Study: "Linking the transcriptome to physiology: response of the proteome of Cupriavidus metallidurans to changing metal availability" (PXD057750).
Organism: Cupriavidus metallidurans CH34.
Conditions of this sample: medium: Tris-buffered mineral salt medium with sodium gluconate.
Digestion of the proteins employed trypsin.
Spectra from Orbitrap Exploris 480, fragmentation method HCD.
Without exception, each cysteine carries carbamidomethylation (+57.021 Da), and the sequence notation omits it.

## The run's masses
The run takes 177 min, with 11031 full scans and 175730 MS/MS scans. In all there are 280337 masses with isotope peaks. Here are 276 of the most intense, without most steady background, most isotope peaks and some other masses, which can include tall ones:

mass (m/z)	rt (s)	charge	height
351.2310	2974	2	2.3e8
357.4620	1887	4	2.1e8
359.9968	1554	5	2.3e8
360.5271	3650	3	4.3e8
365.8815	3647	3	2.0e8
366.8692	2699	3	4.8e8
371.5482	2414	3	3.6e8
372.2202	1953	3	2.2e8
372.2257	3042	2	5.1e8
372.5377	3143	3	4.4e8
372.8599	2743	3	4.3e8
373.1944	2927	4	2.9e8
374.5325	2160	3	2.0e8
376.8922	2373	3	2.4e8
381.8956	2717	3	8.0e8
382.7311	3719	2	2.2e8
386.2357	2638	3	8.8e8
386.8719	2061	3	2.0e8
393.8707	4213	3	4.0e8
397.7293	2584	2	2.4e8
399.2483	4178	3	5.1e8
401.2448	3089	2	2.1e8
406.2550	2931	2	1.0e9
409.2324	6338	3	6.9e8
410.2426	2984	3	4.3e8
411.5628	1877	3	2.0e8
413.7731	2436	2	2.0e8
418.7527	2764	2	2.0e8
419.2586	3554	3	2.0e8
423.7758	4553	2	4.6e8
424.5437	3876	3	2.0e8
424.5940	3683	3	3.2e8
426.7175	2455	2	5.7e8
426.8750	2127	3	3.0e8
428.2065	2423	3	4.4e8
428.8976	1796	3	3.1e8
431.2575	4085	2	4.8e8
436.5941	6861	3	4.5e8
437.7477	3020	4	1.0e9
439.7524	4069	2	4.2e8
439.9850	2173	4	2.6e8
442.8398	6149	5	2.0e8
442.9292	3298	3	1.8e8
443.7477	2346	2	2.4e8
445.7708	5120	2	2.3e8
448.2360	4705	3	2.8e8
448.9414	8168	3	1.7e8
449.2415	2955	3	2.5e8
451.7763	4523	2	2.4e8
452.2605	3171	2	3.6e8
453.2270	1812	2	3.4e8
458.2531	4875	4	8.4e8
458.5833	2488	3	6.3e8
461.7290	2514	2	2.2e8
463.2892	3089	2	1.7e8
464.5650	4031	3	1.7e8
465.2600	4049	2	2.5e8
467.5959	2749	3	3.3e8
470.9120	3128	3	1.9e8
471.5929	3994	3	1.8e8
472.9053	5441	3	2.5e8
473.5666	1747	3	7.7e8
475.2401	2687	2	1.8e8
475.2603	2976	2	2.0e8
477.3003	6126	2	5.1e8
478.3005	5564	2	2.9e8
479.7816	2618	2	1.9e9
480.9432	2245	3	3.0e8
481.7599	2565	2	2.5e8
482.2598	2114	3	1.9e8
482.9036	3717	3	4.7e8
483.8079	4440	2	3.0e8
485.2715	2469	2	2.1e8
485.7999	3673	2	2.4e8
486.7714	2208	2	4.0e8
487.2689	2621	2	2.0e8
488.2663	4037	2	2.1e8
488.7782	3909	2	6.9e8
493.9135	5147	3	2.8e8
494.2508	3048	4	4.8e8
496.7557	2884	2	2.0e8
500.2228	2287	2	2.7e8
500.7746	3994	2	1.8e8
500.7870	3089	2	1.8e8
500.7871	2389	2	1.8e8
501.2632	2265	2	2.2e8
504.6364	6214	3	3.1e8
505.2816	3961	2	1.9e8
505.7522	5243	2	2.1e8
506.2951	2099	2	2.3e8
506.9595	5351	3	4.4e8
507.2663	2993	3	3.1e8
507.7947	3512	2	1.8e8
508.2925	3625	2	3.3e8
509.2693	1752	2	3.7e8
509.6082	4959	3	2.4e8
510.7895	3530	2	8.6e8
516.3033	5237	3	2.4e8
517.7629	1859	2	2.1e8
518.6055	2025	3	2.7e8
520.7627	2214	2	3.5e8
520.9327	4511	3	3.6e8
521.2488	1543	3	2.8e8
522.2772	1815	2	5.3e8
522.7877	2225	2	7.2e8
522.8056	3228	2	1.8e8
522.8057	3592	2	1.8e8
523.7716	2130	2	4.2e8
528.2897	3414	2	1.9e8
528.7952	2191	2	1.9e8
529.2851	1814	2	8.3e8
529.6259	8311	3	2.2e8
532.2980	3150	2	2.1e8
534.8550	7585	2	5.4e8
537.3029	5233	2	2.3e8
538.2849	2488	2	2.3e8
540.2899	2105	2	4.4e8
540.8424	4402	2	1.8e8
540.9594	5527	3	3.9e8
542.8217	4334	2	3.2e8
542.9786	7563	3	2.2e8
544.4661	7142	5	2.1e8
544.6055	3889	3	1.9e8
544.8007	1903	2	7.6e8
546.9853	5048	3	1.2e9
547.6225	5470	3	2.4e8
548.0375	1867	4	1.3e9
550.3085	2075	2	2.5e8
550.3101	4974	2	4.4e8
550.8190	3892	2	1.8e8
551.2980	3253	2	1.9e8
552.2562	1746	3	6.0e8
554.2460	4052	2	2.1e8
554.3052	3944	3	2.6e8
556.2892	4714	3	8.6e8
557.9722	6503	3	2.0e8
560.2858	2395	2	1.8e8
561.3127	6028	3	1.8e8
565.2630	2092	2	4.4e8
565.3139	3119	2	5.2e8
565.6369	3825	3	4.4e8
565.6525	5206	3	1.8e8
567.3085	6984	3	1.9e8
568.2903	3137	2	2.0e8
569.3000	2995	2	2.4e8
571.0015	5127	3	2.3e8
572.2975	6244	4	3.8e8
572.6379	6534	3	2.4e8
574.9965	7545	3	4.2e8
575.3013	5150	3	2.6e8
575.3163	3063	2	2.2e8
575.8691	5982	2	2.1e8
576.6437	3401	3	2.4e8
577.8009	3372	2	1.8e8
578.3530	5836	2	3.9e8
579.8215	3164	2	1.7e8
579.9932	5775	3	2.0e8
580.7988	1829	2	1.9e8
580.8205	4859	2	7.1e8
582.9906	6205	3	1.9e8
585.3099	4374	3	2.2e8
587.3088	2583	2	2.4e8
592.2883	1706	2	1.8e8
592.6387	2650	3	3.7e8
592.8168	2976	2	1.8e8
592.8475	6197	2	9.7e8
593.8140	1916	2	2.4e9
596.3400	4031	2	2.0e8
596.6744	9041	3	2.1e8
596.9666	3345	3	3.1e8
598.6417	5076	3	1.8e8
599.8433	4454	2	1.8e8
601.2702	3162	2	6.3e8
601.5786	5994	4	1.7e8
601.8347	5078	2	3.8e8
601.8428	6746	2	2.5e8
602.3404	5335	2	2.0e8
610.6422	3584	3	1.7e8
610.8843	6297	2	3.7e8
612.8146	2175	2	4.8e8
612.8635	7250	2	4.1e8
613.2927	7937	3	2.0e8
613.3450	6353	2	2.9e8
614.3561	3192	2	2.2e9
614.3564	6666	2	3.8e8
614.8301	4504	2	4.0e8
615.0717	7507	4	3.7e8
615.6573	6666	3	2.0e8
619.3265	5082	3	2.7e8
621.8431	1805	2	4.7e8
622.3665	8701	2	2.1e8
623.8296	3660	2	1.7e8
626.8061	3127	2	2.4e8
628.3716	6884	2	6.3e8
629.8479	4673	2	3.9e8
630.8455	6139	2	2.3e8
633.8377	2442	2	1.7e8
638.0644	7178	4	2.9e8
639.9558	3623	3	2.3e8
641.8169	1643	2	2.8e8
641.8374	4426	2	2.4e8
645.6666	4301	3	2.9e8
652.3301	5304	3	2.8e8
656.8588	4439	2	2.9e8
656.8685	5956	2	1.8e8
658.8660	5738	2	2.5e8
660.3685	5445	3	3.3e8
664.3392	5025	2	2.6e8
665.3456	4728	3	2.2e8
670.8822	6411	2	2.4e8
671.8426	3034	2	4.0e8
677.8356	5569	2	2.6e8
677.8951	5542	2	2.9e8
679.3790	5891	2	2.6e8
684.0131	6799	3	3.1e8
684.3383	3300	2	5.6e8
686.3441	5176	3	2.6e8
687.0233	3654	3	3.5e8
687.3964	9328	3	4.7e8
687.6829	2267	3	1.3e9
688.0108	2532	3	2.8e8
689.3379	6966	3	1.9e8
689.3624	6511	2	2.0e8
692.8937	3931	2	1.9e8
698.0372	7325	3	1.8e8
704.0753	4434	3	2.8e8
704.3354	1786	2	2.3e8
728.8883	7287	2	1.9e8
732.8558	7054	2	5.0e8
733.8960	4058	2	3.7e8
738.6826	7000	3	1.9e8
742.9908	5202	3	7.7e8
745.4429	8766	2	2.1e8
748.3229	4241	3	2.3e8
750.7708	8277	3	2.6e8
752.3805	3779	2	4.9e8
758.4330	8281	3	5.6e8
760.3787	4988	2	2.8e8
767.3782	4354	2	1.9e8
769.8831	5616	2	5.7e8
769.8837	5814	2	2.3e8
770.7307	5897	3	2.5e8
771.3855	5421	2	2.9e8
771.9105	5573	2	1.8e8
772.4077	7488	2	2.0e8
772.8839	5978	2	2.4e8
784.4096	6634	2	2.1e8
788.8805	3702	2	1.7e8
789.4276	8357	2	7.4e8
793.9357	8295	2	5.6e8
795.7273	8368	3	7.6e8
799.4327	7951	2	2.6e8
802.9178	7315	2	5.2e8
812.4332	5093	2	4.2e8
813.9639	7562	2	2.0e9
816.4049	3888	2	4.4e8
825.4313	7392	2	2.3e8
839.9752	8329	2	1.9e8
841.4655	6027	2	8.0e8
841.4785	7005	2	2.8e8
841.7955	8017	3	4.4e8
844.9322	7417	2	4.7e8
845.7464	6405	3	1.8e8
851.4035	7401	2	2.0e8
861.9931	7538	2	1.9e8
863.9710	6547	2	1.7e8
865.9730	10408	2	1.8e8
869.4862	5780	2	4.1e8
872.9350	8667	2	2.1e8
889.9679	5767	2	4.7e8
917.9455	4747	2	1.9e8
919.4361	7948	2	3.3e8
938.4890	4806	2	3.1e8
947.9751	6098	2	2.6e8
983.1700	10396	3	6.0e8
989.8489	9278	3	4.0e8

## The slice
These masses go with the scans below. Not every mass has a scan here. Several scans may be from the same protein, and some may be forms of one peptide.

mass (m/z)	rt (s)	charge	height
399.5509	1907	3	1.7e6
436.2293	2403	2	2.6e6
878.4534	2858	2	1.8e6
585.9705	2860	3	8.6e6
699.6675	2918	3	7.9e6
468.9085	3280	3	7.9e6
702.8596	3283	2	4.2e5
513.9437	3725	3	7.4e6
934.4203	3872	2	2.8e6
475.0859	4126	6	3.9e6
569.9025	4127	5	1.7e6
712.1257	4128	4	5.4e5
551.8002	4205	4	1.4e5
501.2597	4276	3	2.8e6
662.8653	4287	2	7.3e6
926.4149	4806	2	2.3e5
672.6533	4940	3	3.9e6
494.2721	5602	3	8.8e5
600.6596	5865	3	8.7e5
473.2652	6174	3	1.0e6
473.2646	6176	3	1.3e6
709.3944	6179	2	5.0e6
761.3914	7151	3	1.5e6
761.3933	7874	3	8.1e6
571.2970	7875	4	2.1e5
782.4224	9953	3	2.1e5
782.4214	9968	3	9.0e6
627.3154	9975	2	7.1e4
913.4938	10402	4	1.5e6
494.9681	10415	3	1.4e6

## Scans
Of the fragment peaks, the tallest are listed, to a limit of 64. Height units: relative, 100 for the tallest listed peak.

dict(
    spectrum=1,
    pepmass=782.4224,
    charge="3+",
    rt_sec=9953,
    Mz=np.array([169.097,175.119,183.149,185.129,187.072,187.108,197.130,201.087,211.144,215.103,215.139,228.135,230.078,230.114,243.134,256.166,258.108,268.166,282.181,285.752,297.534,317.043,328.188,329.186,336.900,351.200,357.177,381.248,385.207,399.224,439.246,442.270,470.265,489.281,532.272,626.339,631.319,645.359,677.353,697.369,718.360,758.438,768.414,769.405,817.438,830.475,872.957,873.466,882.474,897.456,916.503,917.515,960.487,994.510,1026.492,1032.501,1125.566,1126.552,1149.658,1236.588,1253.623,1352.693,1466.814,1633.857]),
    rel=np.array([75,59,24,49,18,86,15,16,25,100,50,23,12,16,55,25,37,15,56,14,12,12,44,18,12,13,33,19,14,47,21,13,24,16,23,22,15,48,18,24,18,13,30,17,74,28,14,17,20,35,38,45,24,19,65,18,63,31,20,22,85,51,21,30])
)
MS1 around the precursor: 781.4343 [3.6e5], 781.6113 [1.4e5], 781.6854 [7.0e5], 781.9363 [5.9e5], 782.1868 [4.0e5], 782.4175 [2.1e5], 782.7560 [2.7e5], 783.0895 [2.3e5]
Fragment ions: 169.097 [PA internal] | 175.119 [y1] | 185.129 [LA internal] | 187.108 [a2] | 201.087 [EA internal] | 215.103 [b2] | 215.139 [LE-CO internal] | 228.135 [VQ internal] | 243.134 [LE internal] | 256.166 [LAA internal] | 282.181 [PAL internal] | 328.188 [b3] | 357.177 [QVE internal] | 381.248 [PALV internal] | 385.207 [AALE internal] | 399.224 [b4] | 442.270 [a5] | 470.265 [b5] | 489.281 [y4] | 626.339 [y5] | 697.369 [y6] | 768.414 [y7] | 817.438 [y15++] | 872.957 [y16-H2O++] | 873.466 [y16-H2O++ isotope] | 897.456 [y8] | 1026.492 [y9] | 1125.566 [y10] | 1236.588 [y11-NH3] | 1253.623 [y11] | 1352.693 [y12] | 1633.857 [y15]
Suggested sequence: DVLAALEPALVQVEEAAHSLNR (99%)

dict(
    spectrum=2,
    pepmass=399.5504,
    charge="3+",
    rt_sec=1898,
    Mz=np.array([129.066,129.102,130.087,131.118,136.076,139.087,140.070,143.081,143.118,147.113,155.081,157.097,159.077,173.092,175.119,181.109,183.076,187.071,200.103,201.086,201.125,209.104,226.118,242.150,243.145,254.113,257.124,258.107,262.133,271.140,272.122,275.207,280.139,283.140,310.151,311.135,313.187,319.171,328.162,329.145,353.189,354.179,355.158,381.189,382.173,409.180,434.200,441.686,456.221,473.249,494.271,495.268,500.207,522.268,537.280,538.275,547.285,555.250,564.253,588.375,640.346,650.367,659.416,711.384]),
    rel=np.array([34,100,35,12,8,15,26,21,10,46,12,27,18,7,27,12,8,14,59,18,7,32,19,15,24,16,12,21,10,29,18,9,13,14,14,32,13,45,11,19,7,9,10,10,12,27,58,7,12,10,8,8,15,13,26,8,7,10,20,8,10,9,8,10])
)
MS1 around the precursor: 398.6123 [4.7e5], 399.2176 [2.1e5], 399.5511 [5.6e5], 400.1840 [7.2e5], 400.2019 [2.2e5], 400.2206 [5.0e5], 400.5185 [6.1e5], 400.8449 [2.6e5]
Fragment ions: 175.119 [y1] | 201.125 [b2] | 319.171 [y3] | 434.200 [y4] | 537.280 [b6] | 547.285 [y5] | 650.367 [b7]
Suggested sequence: LSHAAGLIDGSR (85%); alternatively something else (15%)

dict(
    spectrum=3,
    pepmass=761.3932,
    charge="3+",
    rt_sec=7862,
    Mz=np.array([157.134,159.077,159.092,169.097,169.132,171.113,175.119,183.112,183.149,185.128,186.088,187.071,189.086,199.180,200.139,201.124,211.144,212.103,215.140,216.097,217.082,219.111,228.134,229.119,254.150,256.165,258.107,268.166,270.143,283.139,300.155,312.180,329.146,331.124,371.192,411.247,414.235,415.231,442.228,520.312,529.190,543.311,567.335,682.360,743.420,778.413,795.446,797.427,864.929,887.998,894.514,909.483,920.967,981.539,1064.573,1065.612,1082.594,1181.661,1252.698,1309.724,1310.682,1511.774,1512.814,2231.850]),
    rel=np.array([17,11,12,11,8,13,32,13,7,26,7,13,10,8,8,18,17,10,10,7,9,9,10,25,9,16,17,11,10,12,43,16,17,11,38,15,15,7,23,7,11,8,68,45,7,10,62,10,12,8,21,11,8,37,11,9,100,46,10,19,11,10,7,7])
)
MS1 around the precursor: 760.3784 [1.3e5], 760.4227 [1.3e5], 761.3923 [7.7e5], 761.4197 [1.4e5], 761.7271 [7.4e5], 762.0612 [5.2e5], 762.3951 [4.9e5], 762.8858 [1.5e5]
Fragment ions: 157.134 [AL-CO internal] | 159.077 [DA-CO internal] | 171.113 [AV internal] | 175.119 [y1] | 183.112 [LS-H2O internal] | 185.128 [AL internal] | 187.071 [DA internal] | 189.086 [TS internal] | 201.124 [LS internal] | 217.082 [SE internal] | 228.134 [GAV internal] | 229.119 [LD internal] | 256.165 [b3] | 300.155 [ALD internal] | 312.180 [y2] | 331.124 [SDGA internal] | 371.192 [b4] | 411.247 [y3] | 414.235 [a5] | 442.228 [b5] | 567.335 [y5] | 682.360 [y6] | 778.413 [y7-NH3] | 795.446 [y7] | 894.514 [y8] | 920.967 [y18++] | 981.539 [y9] | 1064.573 [y10-H2O] | 1082.594 [y10] | 1181.661 [y11] | 1252.698 [y12] | 1309.724 [y13] | 1511.774 [y15]
Suggested sequence: AALDALSESDGAVTSVLN(+0.98)GVVHR (98%)

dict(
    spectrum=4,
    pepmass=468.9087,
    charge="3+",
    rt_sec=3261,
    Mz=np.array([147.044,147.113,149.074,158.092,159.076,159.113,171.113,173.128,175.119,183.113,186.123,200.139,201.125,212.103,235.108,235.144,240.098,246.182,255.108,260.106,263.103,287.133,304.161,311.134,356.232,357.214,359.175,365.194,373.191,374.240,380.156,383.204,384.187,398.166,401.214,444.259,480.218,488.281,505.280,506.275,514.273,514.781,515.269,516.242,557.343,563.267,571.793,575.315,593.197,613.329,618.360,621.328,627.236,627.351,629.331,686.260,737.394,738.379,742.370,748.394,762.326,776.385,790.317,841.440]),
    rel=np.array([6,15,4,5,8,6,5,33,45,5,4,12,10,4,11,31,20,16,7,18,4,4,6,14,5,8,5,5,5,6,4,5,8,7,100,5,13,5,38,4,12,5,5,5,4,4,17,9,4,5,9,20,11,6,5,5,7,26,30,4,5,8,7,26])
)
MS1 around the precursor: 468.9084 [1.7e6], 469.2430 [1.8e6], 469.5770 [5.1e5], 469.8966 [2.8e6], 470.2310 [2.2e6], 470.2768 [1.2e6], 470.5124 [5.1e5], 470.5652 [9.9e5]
Fragment ions: 158.092 [y1-NH3] | 175.119 [y1] | 235.144 [a2] | 287.133 [y2-NH3] | 304.161 [y2] | 383.204 [y3-H2O] | 384.187 [y3-NH3] | 401.214 [y3] | 516.242 [y4] | 571.793 [y9++] | 621.328 [y10++] | 629.331 [y5]
Suggested sequence: YVDRLELDPER (99%)
Likely co-fragmented peptide: NIHDM(+15.99)YLMQVK [z=3] - 147.113 [y1] | 246.182 [y2] | 365.194 [b3] | 374.240 [y3] | 480.218 [b4] | 505.280 [y4] | 618.360 [y5] | 790.317 [b6]

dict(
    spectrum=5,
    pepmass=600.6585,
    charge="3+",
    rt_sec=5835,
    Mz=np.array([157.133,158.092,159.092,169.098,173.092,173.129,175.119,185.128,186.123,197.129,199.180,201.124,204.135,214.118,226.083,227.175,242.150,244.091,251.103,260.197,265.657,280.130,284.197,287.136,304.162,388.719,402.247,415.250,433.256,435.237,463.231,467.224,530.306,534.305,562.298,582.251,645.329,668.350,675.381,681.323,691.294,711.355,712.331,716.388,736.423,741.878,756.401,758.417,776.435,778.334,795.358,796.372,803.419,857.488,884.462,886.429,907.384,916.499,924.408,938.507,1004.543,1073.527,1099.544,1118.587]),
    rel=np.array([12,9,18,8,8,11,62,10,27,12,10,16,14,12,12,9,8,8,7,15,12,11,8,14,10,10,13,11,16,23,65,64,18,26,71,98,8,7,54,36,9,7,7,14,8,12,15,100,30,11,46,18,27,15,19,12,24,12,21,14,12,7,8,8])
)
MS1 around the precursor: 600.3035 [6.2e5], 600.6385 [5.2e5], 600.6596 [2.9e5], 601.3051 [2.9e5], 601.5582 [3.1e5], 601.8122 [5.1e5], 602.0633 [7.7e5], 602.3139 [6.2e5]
Fragment ions: 158.092 [y1-NH3] | 175.119 [y1] | 265.657 [b4++] | 415.250 [b3-H2O] | 433.256 [b3] | 530.306 [b4] | 716.388 [y6] | 756.401 [b6] | 803.419 [y7] | 884.462 [b7] | 916.499 [y8]
Suggested sequence: YRLPPEQLSDELLAR (99%)

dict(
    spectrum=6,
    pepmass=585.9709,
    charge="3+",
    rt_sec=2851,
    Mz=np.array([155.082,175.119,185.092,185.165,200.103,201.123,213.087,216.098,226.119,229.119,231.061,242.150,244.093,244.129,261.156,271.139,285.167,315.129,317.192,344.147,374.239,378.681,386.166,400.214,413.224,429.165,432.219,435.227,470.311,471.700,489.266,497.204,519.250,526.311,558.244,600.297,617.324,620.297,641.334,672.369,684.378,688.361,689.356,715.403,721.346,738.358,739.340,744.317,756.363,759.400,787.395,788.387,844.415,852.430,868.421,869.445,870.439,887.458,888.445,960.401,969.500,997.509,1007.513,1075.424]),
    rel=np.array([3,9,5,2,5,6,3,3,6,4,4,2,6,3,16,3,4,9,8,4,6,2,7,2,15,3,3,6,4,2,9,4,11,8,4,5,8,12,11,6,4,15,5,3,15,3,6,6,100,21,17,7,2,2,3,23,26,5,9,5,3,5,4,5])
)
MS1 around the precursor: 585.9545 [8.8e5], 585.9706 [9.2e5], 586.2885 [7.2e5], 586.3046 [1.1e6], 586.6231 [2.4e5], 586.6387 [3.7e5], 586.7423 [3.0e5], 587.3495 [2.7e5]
Fragment ions: 200.103 [QA internal] | 201.123 [LD-CO internal] | 216.098 [QD-CO internal] | 229.119 [LD internal] | 231.061 [DD internal] | 242.150 [QL internal] | 244.093 [QD internal] | 244.129 [y2-NH3] | 261.156 [y2] | 271.139 [QAA internal] | 285.167 [b2] | 315.129 [AQD internal] | 344.147 [LDD internal] | 374.239 [y3] | 378.681 [b6++] | 386.166 [AAQD internal] | 413.224 [b3] | 435.227 [b7++] | 489.266 [y4] | 526.311 [b4] | 600.297 [y5-NH3] | 617.324 [y5] | 641.334 [b5] | 688.361 [y6] | 738.358 [b6-H2O] | 739.340 [b6-NH3] | 756.363 [b6] | 759.400 [y7] | 869.445 [b7] | 870.439 [y8-NH3] | 887.458 [y8] | 997.509 [b8]
Suggested sequence: RQQLDDLQAAQDINK (99%)
Likely co-fragmented peptide: RTIVSDDTFTTSDAAR [z=3] - 175.119 [y1] | 317.192 [y3] | 432.219 [y4] | 470.311 [b4] | 519.250 [y5] | 620.297 [y6] | 672.369 [b6] | 721.346 [y7] | 787.395 [b7] | 868.421 [y8] | 888.445 [b8]

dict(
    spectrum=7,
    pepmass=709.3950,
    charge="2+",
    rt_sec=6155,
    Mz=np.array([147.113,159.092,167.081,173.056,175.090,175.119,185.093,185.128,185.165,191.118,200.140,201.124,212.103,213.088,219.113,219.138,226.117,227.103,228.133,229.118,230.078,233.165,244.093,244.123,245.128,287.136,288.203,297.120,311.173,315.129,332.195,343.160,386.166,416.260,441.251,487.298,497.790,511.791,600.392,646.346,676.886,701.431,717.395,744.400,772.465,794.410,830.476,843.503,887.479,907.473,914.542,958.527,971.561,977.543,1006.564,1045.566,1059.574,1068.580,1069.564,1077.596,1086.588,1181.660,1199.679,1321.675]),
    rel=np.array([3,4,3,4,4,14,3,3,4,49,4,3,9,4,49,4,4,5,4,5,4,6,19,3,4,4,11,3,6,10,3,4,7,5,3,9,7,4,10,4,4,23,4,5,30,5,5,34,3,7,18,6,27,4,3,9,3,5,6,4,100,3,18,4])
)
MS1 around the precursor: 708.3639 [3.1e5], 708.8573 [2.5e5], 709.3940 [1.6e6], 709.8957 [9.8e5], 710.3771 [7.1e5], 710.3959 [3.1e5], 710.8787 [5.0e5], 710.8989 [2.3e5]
Fragment ions: 173.056 [N(+0.98)G internal] | 175.119 [y1] | 185.128 [LA internal] | 191.118 [a2] | 201.124 [IN(+0.98)-CO internal] | 219.113 [b2] | 229.118 [IN(+0.98) internal] | 244.093 [N(+0.98)GA internal] | 288.203 [y2] | 315.129 [N(+0.98)GAA internal] | 332.195 [b3] | 416.260 [y3] | 487.298 [y4] | 701.431 [y6] | 772.465 [y7] | 843.503 [y8] | 914.542 [y9] | 971.561 [y10] | 1068.580 [y11-H2O] | 1069.564 [y11-NH3] | 1086.588 [y11] | 1181.660 [y12-H2O] | 1199.679 [y12]
Suggested sequence: AFIN(+0.98)GAAATLAQLR (90%)

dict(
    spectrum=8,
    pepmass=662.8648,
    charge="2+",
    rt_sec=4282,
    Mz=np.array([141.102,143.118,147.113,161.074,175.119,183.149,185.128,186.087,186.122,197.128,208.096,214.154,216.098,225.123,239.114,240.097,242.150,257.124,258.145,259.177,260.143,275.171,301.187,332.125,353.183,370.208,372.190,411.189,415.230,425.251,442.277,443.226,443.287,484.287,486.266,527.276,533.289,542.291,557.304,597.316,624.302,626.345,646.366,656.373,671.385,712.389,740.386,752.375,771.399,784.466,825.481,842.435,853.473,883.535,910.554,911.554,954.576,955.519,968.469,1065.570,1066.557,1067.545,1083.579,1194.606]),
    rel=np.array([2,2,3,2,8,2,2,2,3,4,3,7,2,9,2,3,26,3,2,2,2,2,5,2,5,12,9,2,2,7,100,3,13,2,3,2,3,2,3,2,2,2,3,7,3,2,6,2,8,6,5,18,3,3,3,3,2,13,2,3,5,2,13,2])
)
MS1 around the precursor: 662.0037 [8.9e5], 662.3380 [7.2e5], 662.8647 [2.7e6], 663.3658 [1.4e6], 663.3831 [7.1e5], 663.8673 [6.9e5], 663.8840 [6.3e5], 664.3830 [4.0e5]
Fragment ions: 175.119 [y1] | 185.128 [LA internal] | 214.154 [a2] | 225.123 [b2-NH3] | 242.150 [b2] | 257.124 [QQ internal] | 353.183 [b3-NH3] | 370.208 [b3] | 425.251 [y4-NH3] | 442.277 [y4] | 533.289 [y10-H2O++] | 542.291 [y10++] | 557.304 [y5] | 597.316 [y11-H2O++] | 656.373 [y6] | 771.399 [y7] | 842.435 [y8] | 955.519 [y9] | 1065.570 [y10-H2O] | 1066.557 [y10-NH3] | 1083.579 [y10] | 1194.606 [y11-NH3]
Suggested sequence: LQQLADVDPGLR (99%)
Likely co-fragmented peptide: RPCIVNIYTDSQYVQK [z=3] - 147.113 [y1] | 275.171 [y2] | 527.276 [b4] | 626.345 [b5] | 740.386 [b6] | 853.473 [b7] | 968.469 [y8]

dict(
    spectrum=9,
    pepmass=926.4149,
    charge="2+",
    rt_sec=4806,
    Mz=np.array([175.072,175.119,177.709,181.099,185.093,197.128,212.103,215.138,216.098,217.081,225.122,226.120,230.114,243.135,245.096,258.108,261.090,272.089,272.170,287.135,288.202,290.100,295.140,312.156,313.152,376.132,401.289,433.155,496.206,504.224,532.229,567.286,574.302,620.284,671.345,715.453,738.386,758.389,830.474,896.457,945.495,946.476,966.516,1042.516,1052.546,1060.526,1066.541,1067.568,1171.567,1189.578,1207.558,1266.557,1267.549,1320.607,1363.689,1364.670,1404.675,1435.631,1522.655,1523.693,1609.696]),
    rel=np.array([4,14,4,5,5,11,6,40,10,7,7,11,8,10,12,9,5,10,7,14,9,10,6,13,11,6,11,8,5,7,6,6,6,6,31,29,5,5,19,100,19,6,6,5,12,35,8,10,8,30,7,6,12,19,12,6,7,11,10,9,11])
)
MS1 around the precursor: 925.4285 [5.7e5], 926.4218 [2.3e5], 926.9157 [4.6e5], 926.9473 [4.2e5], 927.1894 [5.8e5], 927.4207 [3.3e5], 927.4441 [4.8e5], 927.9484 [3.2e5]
Fragment ions: 175.072 [SS internal] | 175.119 [y1] | 215.138 [a2] | 216.098 [GGT internal] | 225.122 [b2-H2O] | 243.135 [b2] | 261.090 [ME internal] | 272.089 [SSD-H2O internal] | 288.202 [y2] | 290.100 [SSD internal] | 312.156 [b3-H2O] | 401.289 [y3] | 532.229 [b5] | 715.453 [y7] | 830.474 [y8] | 945.495 [y9] | 1042.516 [y10-H2O] | 1060.526 [y10] | 1171.567 [y11-H2O] | 1189.578 [y11] | 1320.607 [y12] | 1435.631 [y13] | 1522.655 [y14] | 1609.696 [y15]
Suggested sequence: ELSSDMEDDDGGTVLLR (99%)

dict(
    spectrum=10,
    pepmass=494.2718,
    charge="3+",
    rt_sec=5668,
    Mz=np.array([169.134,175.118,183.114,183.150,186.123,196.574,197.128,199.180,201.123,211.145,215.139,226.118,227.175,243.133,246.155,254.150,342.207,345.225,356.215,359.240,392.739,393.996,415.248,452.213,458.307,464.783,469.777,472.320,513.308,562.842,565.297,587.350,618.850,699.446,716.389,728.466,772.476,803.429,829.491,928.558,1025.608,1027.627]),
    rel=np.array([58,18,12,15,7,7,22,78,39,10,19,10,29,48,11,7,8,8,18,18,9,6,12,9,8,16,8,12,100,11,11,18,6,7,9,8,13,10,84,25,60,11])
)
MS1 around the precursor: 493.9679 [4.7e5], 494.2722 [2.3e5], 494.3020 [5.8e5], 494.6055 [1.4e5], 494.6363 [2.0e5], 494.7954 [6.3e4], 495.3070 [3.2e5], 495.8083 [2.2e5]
Relative to scan 5, this peptide measures about 319.16 Da lighter. Recurring here: that scan's y1, y6 and y7. Shifted by that mass: scan 5's b4 to 211.145 (b2 here), b7 to 565.297 (b5 here).
Fragment ions: 175.118 [y1] | 183.150 [a2] | 211.145 [b2] | 246.155 [y2] | 342.207 [y3-NH3] | 359.240 [y3] | 472.320 [y4] | 565.297 [b5] | 716.389 [y6] | 803.429 [y7]
Suggested sequence: LPPEQLSDELLAR (90%)

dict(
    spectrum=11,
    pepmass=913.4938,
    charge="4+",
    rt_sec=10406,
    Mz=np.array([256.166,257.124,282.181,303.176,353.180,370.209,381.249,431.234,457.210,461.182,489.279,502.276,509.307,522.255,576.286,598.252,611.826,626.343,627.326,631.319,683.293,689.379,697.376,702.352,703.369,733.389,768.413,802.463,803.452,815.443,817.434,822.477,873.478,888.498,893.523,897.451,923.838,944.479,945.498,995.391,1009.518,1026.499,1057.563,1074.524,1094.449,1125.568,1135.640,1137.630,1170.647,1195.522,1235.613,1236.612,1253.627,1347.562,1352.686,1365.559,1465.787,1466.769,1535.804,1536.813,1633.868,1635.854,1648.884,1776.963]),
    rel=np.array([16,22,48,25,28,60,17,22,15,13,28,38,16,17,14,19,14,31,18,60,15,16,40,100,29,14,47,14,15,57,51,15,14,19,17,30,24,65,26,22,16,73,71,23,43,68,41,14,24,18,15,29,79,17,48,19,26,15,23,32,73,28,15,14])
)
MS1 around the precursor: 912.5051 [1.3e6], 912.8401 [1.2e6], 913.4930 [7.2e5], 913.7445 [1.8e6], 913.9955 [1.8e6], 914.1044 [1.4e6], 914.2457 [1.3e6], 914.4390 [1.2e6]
Compared with scan 1, this peptide measures about 1305.70 Da heavier. The peaks in common include that scan's y4, y5, y6, y8, y9, y10, y11 and y12. Shifted by that mass: scan 1's b3 to 1633.868 (b15 here).
Fragment ions: 256.166 [LAA internal] | 257.124 [QQ internal] | 282.181 [PAL internal] | 353.180 [b3-NH3] | 370.209 [b3] | 381.249 [PALV internal] | 489.279 [y4] | 509.307 [PALVQ internal] | 626.343 [y5] | 627.326 [y11++] | 697.376 [y6] | 733.389 [y13++] | 768.413 [b7] | 817.434 [b15++] | 888.498 [b17++] | 897.451 [y8] | 1009.518 [y19++] | 1026.499 [y9] | 1057.563 [y20-NH3++] | 1125.568 [y10] | 1235.613 [y11-H2O] | 1236.612 [y11-NH3] | 1253.627 [y11] | 1352.686 [y12] | 1465.787 [y13] | 1536.813 [y14] | 1633.868 [b15]
Suggested sequence: LQQLADVDPGLRDVLAALEPALVQVEEAAHSLNR (90%)
Likely co-fragmented peptide: DPPFDMEYVTSTWLLELAEAQGAR [z=3] - 303.176 [y3] | 431.234 [y4] | 457.210 [b4] | 502.276 [y5] | 631.319 [y6] | 702.352 [y7] | 815.443 [y8] | 944.479 [y9] | 1094.449 [b9] | 1170.647 [y11]

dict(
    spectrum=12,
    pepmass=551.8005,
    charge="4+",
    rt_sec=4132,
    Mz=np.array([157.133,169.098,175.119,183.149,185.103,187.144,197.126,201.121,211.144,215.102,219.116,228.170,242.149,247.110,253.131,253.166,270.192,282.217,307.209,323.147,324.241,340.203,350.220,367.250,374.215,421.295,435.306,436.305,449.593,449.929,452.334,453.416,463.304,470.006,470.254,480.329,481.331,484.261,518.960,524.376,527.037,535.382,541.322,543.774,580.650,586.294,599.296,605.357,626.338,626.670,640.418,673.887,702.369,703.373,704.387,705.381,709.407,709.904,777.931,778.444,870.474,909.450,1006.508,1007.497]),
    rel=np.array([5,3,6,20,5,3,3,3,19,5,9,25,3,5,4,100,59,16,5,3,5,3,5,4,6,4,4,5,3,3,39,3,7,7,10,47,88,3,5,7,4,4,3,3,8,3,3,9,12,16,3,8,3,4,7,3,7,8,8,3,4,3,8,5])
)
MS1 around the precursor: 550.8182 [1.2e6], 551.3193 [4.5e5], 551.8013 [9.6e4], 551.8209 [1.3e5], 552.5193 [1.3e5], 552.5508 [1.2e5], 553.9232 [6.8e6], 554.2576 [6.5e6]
Fragment ions: 175.119 [y1] | 215.102 [b2] | 374.215 [y3] | 449.593 [y11+++] | 449.929 [y11+++ isotope] | 470.006 [y16++++] | 470.254 [y16++++ isotope] | 518.960 [y13+++] | 527.037 [y18++++] | 541.322 [y9++] | 580.650 [y15+++] | 586.294 [y5] | 605.357 [y10++] | 626.338 [y16+++] | 626.670 [y16+++ isotope] | 673.887 [y11++] | 702.369 [y18+++] | 709.407 [y12++] | 709.904 [y12++ isotope] | 777.931 [y13++] | 870.474 [y15++]
Suggested sequence: VDIHGQHAHQLLLRPDAQR (90%)

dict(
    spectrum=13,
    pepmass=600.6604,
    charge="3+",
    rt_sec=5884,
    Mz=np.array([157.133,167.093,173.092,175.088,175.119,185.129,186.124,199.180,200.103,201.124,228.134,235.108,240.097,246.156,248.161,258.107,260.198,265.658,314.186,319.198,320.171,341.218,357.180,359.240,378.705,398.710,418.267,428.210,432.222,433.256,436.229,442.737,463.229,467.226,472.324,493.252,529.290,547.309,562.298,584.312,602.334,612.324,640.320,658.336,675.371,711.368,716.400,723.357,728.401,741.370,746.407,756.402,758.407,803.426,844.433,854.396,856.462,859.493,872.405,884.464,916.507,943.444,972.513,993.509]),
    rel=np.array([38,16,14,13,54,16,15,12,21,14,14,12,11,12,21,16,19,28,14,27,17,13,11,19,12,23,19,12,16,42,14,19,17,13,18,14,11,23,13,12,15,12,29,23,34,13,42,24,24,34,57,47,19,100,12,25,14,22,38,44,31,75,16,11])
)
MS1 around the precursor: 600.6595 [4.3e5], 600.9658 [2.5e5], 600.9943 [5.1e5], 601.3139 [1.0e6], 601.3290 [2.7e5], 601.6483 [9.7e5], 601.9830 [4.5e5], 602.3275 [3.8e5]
The same precursor as scan 5. Recurring here: scan 5's b3, b4++, b6, b7, y1, y6, y7 and y8.
Fragment ions: 175.119 [y1] | 246.156 [y2] | 265.658 [b4++] | 314.186 [b5++] | 320.171 [b2] | 359.240 [y3] | 378.705 [b6++] | 433.256 [b3] | 442.737 [b7++] | 472.324 [y4] | 716.400 [y6] | 756.402 [b6] | 803.426 [y7] | 856.462 [a7] | 884.464 [b7] | 916.507 [y8]
Suggested sequence: YRLPPEQLSDELLAR (99%)

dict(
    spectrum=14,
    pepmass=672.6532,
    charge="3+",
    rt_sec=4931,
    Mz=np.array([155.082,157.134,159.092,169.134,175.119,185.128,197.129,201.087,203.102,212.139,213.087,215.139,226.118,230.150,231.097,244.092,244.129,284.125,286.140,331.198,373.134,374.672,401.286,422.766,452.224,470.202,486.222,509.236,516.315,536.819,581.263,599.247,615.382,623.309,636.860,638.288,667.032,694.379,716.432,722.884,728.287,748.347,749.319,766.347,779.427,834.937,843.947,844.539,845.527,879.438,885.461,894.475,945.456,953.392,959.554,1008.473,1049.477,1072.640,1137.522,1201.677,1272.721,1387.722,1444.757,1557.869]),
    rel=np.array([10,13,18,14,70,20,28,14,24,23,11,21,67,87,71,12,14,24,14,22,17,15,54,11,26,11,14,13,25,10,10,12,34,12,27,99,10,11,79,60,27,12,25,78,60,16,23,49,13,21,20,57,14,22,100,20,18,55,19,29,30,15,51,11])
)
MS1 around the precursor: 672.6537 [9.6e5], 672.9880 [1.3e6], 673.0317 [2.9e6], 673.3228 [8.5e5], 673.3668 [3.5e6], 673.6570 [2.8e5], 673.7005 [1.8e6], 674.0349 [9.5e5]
Fragment ions: 157.134 [a2] | 159.092 [immonium W] | 175.119 [y1] | 185.128 [b2] | 284.125 [PGE internal] | 374.672 [y6-H2O++] | 452.224 [y3] | 470.202 [PGEW internal] | 509.236 [PQPGE internal] | 581.263 [y4] | 599.247 [PGEWE internal] | 638.288 [y5] | 728.287 [PGEWEE internal] | 749.319 [y6-NH3] | 766.347 [y6] | 879.438 [b8] | 1008.473 [b9] | 1137.522 [b10]
Suggested sequence: LAPQPGEWEEIQGEYNR (99%)
Likely co-fragmented peptide: TKTEIGDAEIDKTVDILR [z=3] - 230.150 [b2] | 331.198 [b3] | 401.286 [y3] | 516.315 [y4] | 615.382 [y5] | 716.432 [y6] | 945.456 [b9] | 959.554 [y8] | 1072.640 [y9] | 1201.677 [y10] | 1272.721 [y11] | 1444.757 [y13]

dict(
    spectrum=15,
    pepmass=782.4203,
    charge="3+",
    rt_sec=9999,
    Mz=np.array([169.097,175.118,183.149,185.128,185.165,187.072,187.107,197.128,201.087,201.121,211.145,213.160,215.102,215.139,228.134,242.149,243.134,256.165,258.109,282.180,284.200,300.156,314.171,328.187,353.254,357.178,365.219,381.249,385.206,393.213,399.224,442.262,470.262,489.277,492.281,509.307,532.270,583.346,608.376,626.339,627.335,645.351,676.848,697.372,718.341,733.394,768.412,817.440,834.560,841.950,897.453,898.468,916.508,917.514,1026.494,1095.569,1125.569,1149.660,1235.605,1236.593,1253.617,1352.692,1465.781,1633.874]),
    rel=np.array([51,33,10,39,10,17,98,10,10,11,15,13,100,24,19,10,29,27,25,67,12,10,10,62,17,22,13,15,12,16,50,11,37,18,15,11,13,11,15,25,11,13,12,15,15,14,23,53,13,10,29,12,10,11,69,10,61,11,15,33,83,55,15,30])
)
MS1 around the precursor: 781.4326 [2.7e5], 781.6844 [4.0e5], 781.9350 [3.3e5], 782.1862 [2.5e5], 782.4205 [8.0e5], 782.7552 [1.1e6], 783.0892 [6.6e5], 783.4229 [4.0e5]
Same precursor as scan 1. The peaks in common include that scan's y7, y8, y9, y10, y11, y12, y15 and y15++.
Fragment ions: 169.097 [PA internal] | 175.118 [y1] | 185.128 [LA internal] | 185.165 [VL-CO internal] | 187.107 [a2] | 201.087 [EA internal] | 201.121 [SL internal] | 213.160 [VL internal] | 215.102 [b2] | 215.139 [LE-CO internal] | 228.134 [VQ internal] | 243.134 [LE internal] | 256.165 [LAA internal] | 282.180 [PAL internal] | 314.171 [ALE internal] | 328.187 [b3] | 357.178 [QVE internal] | 381.249 [PALV internal] | 385.206 [AALE internal] | 399.224 [b4] | 470.262 [b5] | 489.277 [y4] | 509.307 [PALVQ internal] | 583.346 [b6] | 608.376 [PALVQV internal] | 626.339 [y5] | 676.848 [y12++] | 697.372 [y6] | 733.394 [y13++] | 768.412 [y7] | 817.440 [y15++] | 897.453 [y8] | 1026.494 [y9] | 1125.569 [y10] | 1235.605 [y11-H2O] | 1236.593 [y11-NH3] | 1253.617 [y11] | 1352.692 [y12] | 1465.781 [y13] | 1633.874 [y15]
Suggested sequence: DVLAALEPALVQVEEAAHSLNR (99%)

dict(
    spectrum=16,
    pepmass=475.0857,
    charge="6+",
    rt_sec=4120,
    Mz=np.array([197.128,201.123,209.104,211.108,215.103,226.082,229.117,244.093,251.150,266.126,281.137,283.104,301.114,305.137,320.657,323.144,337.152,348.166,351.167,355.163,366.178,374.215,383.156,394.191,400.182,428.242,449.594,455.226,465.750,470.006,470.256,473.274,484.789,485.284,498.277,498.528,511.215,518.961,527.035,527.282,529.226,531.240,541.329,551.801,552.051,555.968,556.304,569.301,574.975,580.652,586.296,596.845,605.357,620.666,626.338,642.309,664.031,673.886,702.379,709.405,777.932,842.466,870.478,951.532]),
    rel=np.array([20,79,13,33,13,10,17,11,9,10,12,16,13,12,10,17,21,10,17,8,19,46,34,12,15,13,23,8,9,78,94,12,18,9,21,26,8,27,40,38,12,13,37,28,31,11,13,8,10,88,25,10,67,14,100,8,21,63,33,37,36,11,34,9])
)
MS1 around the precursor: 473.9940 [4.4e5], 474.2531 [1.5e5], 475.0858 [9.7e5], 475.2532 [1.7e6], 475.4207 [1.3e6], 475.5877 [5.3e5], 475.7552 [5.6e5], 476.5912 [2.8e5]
Compared with scan 12, the neutral mass is about 641.30 Da heavier. Shared peaks include scan 12's y11+++, y12++, y13++, y13+++, y15++, y15+++, y16+++ and y18+++.
Fragment ions: 201.123 [a2] | 209.104 [HA internal] | 211.108 [b2-H2O] | 215.103 [VD internal] | 229.117 [b2] | 244.093 [DQ internal] | 251.150 [IH internal] | 266.126 [QH internal] | 301.114 [GDQ internal] | 323.144 [HGQ internal] | 366.178 [DIH internal] | 374.215 [y3] | 383.156 [b4-H2O] | 400.182 [VGDQ internal] | 428.242 [y7++] | 449.594 [y11+++] | 473.274 [y12+++] | 484.789 [y8++] | 511.215 [b5-H2O] | 518.961 [y13+++] | 529.226 [b5] | 541.329 [y9++] | 580.652 [y15+++] | 586.296 [y5] | 596.845 [y10-NH3++] | 605.357 [y10++] | 626.338 [y16+++] | 642.309 [b6] | 664.031 [y17+++] | 673.886 [y11++] | 702.379 [y18+++] | 709.405 [y12++] | 777.932 [y13++] | 870.478 [y15++] | 951.532 [y8-NH3]
Suggested sequence: EVGDQLVDIHGQHAHQLLLRPDAQR (99%)

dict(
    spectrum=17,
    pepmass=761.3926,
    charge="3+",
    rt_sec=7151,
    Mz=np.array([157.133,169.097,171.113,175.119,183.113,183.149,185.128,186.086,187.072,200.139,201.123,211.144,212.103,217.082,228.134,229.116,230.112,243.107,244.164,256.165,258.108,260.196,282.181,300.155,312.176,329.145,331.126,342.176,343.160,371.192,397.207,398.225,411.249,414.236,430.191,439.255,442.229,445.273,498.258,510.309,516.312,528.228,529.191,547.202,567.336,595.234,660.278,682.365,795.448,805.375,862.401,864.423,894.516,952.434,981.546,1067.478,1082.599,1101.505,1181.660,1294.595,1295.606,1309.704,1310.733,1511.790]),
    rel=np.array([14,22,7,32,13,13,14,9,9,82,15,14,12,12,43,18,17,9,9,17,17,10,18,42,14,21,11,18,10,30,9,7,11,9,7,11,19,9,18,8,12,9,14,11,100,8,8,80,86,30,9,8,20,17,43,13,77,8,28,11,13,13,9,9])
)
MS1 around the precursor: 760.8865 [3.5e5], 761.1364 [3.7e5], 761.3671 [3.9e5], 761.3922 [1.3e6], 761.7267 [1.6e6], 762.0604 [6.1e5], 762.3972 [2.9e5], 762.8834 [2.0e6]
The same precursor as scan 3, but 12 min earlier. Shared peaks include scan 3's y6, y7, y8, y9, y10, y11, y13 and y15.
Fragment ions: 157.133 [AL-CO internal] | 171.113 [AV internal] | 175.119 [y1] | 183.113 [LS-H2O internal] | 185.128 [AL internal] | 187.072 [DA internal] | 201.123 [LS internal] | 217.082 [SE internal] | 228.134 [GAV internal] | 229.116 [LD internal] | 256.165 [b3] | 300.155 [ALD internal] | 312.176 [y2] | 331.126 [SDGA internal] | 343.160 [DGAV internal] | 371.192 [b4] | 398.225 [y7++] | 411.249 [y3] | 414.236 [a5] | 439.255 [y8-NH3++] | 442.229 [b5] | 510.309 [y4] | 567.336 [y5] | 682.365 [y6] | 795.448 [y7] | 864.423 [y17++] | 894.516 [y8] | 981.546 [y9] | 1082.599 [y10] | 1101.505 [b12] | 1181.660 [y11] | 1309.704 [y13] | 1511.790 [y15]
Suggested sequence: AALDALSESDGAVTSVLN(+0.98)GVVHR (99%)

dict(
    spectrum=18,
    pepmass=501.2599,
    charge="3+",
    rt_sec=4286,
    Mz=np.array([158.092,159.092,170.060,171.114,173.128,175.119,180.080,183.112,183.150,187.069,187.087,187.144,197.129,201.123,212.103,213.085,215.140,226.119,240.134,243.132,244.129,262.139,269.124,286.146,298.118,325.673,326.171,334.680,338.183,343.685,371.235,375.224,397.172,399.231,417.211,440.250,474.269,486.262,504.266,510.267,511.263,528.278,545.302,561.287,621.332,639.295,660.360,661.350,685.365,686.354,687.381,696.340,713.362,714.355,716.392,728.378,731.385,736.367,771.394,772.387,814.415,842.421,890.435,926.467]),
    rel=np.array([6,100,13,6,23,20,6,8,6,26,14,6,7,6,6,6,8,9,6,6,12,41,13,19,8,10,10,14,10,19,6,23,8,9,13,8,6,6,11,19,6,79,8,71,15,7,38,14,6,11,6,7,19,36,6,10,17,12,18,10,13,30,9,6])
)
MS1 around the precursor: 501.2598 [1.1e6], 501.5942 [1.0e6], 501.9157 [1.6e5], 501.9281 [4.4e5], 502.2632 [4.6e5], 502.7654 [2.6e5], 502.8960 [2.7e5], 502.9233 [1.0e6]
Fragment ions: 159.092 [immonium W] | 215.140 [LE-CO internal] | 243.132 [LE internal] | 244.129 [y2-H2O] | 262.139 [y2] | 269.124 [b2-NH3] | 371.235 [a3] | 375.224 [y3] | 399.231 [b3] | 504.266 [y4] | 510.267 [b4-H2O] | 528.278 [b4] | 561.287 [y5] | 660.360 [y6] | 696.340 [b5-H2O] | 714.355 [b5] | 771.394 [y7-NH3] | 814.415 [a6] | 842.421 [b6]
Suggested sequence: ERLEWQVGELDK (99%)

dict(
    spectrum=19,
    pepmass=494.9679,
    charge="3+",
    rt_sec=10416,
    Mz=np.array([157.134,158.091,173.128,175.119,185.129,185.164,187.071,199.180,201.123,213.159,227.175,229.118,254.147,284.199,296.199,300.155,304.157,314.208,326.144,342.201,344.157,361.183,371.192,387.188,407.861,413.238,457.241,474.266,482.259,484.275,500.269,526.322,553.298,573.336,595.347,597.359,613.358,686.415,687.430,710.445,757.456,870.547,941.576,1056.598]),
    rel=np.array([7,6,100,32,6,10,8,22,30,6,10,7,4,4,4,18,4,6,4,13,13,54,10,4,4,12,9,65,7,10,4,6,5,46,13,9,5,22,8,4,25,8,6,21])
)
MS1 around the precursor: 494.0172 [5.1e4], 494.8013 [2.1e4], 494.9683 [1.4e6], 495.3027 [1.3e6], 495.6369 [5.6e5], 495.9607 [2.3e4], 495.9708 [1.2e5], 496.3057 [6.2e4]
Fragment ions: 157.134 [AL-CO internal] | 158.091 [y1-NH3] | 173.128 [a2] | 175.119 [y1] | 185.129 [AL internal] | 185.164 [LV-CO internal] | 187.071 [DA internal] | 199.180 [IL-CO internal] | 201.123 [b2] | 213.159 [LV internal] | 227.175 [IL internal] | 229.118 [ID internal] | 284.199 [ALV internal] | 296.199 [b3-H2O] | 300.155 [IDA internal] | 304.157 [y2] | 314.208 [b3] | 342.201 [LID internal] | 344.157 [y3-NH3] | 361.183 [y3] | 371.192 [DALA internal] | 413.238 [LIDA internal] | 457.241 [y4-NH3] | 474.266 [y4] | 573.336 [y5] | 595.347 [b6-H2O] | 613.358 [b6] | 686.415 [y6] | 757.456 [y7] | 870.547 [y8] | 941.576 [y9] | 1056.598 [y10]
Suggested sequence: SILIDALALVLGER (99%)

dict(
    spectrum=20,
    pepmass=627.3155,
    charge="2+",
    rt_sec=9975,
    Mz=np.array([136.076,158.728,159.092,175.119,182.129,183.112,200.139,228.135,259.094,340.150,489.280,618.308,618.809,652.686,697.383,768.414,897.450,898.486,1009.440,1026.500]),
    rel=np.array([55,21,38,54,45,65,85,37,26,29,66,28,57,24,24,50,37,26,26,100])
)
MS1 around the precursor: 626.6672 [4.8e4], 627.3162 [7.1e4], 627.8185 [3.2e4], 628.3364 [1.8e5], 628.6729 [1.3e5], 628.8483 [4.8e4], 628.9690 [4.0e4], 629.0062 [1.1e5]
Against scan 15, the neutral mass is about 1091.62 Da lighter. Recurring here: that scan's y1, y4, y6, y7, y8 and y9.
Fragment ions: 175.119 [y1] | 200.139 [a2] | 228.135 [b2] | 259.094 [EE internal] | 340.150 [b3-NH3] | 489.280 [y4] | 618.308 [p-H2O++] | 618.809 [p-NH3++] | 697.383 [y6] | 768.414 [y7] | 897.450 [y8] | 1026.500 [y9]
Suggested sequence: QVEEAAHSLNR (99%)

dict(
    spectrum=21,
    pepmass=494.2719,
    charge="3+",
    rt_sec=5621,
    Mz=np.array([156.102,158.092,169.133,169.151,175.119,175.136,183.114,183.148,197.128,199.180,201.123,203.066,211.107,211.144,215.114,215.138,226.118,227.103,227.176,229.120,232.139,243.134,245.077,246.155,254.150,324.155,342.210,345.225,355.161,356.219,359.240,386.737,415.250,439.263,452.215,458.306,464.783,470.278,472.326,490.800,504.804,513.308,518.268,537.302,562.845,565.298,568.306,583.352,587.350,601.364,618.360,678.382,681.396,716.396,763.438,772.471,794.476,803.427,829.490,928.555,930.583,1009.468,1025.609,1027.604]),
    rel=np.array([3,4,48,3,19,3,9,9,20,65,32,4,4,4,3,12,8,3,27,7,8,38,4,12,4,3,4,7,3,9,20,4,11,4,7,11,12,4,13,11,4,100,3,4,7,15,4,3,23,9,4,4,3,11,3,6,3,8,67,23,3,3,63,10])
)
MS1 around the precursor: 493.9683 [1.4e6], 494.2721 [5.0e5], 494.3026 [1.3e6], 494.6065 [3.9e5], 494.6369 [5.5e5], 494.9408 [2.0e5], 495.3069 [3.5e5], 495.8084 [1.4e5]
Same precursor as scan 10. The peaks in common include that scan's b2, b5, y1, y2, y3, y4, y6 and y7.
Fragment ions: 158.092 [y1-NH3] | 175.119 [y1] | 183.148 [a2] | 211.144 [b2] | 246.155 [y2] | 342.210 [y3-NH3] | 359.240 [y3] | 472.326 [y4] | 537.302 [a5] | 565.298 [b5] | 583.352 [y5-H2O] | 601.364 [y5] | 678.382 [b6] | 716.396 [y6] | 803.427 [y7]
Suggested sequence: LPPEQLSDELLAR (99%)

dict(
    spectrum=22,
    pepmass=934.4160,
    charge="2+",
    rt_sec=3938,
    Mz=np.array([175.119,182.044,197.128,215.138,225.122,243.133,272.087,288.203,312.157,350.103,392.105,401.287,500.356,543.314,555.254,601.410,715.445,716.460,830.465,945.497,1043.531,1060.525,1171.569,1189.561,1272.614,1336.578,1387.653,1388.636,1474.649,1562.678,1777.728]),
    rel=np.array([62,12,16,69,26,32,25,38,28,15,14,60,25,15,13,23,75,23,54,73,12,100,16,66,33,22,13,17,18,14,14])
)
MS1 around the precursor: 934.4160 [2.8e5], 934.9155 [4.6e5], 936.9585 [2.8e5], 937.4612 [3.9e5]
Against scan 9, the neutral mass is about 16.00 Da heavier. Recurring here: scan 9's y1, y2, y3, y7, y8, y9, y10 and y11.
Fragment ions: 175.119 [y1] | 215.138 [a2] | 225.122 [b2-H2O] | 243.133 [b2] | 288.203 [y2] | 312.157 [b3-H2O] | 350.103 [SDM(+15.99) internal] | 401.287 [y3] | 500.356 [y4] | 601.410 [y5] | 715.445 [y7] | 830.465 [y8] | 945.497 [y9] | 1060.525 [y10] | 1171.569 [y11-H2O] | 1189.561 [y11]
Suggested sequence: ELSSDM(+15.99)EDDDGGTVLLR (99%)

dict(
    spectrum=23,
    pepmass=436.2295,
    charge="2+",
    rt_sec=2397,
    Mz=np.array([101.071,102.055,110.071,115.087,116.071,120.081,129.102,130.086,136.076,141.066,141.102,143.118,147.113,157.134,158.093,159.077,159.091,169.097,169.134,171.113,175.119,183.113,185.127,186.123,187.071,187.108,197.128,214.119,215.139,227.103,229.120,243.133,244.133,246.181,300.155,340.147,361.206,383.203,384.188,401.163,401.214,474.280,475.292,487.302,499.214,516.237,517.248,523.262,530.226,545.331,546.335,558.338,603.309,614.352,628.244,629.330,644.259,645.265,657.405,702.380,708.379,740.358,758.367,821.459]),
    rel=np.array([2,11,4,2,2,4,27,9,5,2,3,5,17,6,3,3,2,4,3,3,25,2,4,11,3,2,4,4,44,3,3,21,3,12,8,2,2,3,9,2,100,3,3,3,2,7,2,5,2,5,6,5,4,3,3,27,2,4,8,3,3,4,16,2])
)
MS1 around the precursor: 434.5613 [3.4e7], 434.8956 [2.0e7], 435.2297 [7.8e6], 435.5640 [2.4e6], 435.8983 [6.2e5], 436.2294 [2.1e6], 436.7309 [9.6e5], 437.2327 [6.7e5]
Compared with scan 4, this peptide measures about 533.26 Da lighter. Recurring here: that scan's y1, y3, y4 and y5.
Fragment ions: 102.055 [immonium E] | 158.093 [y1-NH3] | 175.119 [y1] | 215.139 [a2] | 227.103 [PE internal] | 229.120 [LD internal] | 243.133 [b2] | 383.203 [y3-H2O] | 384.188 [y3-NH3] | 401.214 [y3] | 499.214 [y4-NH3] | 516.237 [y4] | 629.330 [y5] | 740.358 [y6-H2O] | 758.367 [y6]
Suggested sequence: LELDPER (99%)

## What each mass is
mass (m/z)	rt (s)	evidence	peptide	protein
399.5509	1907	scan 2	LSHAAGLIDGSR	recN
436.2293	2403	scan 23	LELDPER	recN
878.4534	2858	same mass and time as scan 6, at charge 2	RQQLDDLQAAQDINK	recN
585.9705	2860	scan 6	RQQLDDLQAAQDINK	recN
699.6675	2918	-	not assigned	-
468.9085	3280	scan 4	YVDRLELDPER	recN
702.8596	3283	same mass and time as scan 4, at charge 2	YVDRLELDPER	recN
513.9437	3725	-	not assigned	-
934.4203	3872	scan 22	ELSSDM(+15.99)EDDDGGTVLLR	recN
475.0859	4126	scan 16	EVGDQLVDIHGQHAHQLLLRPDAQR	recN
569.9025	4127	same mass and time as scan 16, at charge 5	EVGDQLVDIHGQHAHQLLLRPDAQR	recN
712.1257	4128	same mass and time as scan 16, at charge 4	EVGDQLVDIHGQHAHQLLLRPDAQR	recN
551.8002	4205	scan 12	VDIHGQHAHQLLLRPDAQR	recN
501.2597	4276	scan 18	ERLEWQVGELDK	recN
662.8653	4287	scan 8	LQQLADVDPGLR	recN
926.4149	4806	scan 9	ELSSDMEDDDGGTVLLR	recN
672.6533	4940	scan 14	LAPQPGEWEEIQGEYNR	recN
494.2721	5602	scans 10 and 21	LPPEQLSDELLAR	recN
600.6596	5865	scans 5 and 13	YRLPPEQLSDELLAR	recN
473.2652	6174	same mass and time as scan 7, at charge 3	AFIN(+0.98)GAAATLAQLR	recN
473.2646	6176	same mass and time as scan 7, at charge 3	AFIN(+0.98)GAAATLAQLR	recN
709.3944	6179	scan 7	AFIN(+0.98)GAAATLAQLR	recN
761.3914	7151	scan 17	AALDALSESDGAVTSVLN(+0.98)GVVHR	recN
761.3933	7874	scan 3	AALDALSESDGAVTSVLN(+0.98)GVVHR	recN
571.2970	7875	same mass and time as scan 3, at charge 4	AALDALSESDGAVTSVLN(+0.98)GVVHR	recN
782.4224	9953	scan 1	DVLAALEPALVQVEEAAHSLNR	recN
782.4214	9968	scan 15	DVLAALEPALVQVEEAAHSLNR	recN
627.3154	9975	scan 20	QVEEAAHSLNR	recN
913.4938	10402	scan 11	LQQLADVDPGLRDVLAALEPALVQVEEAAHSLNR	recN
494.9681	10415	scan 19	SILIDALALVLGER	recN

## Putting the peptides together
- Scans 1, 2, 3, 4, 5, 6, 7, 8, 9, 10, 11, 12, 13, 14, 15, 16, 17, 18, 19, 20, 21, 22 and 23: 18 peptides of DNA repair protein RecN (recN, Q1LPP2). These scans cover residues 36-49, 82-98, 109-147, 192-300 and 318-347 of its 589 residues.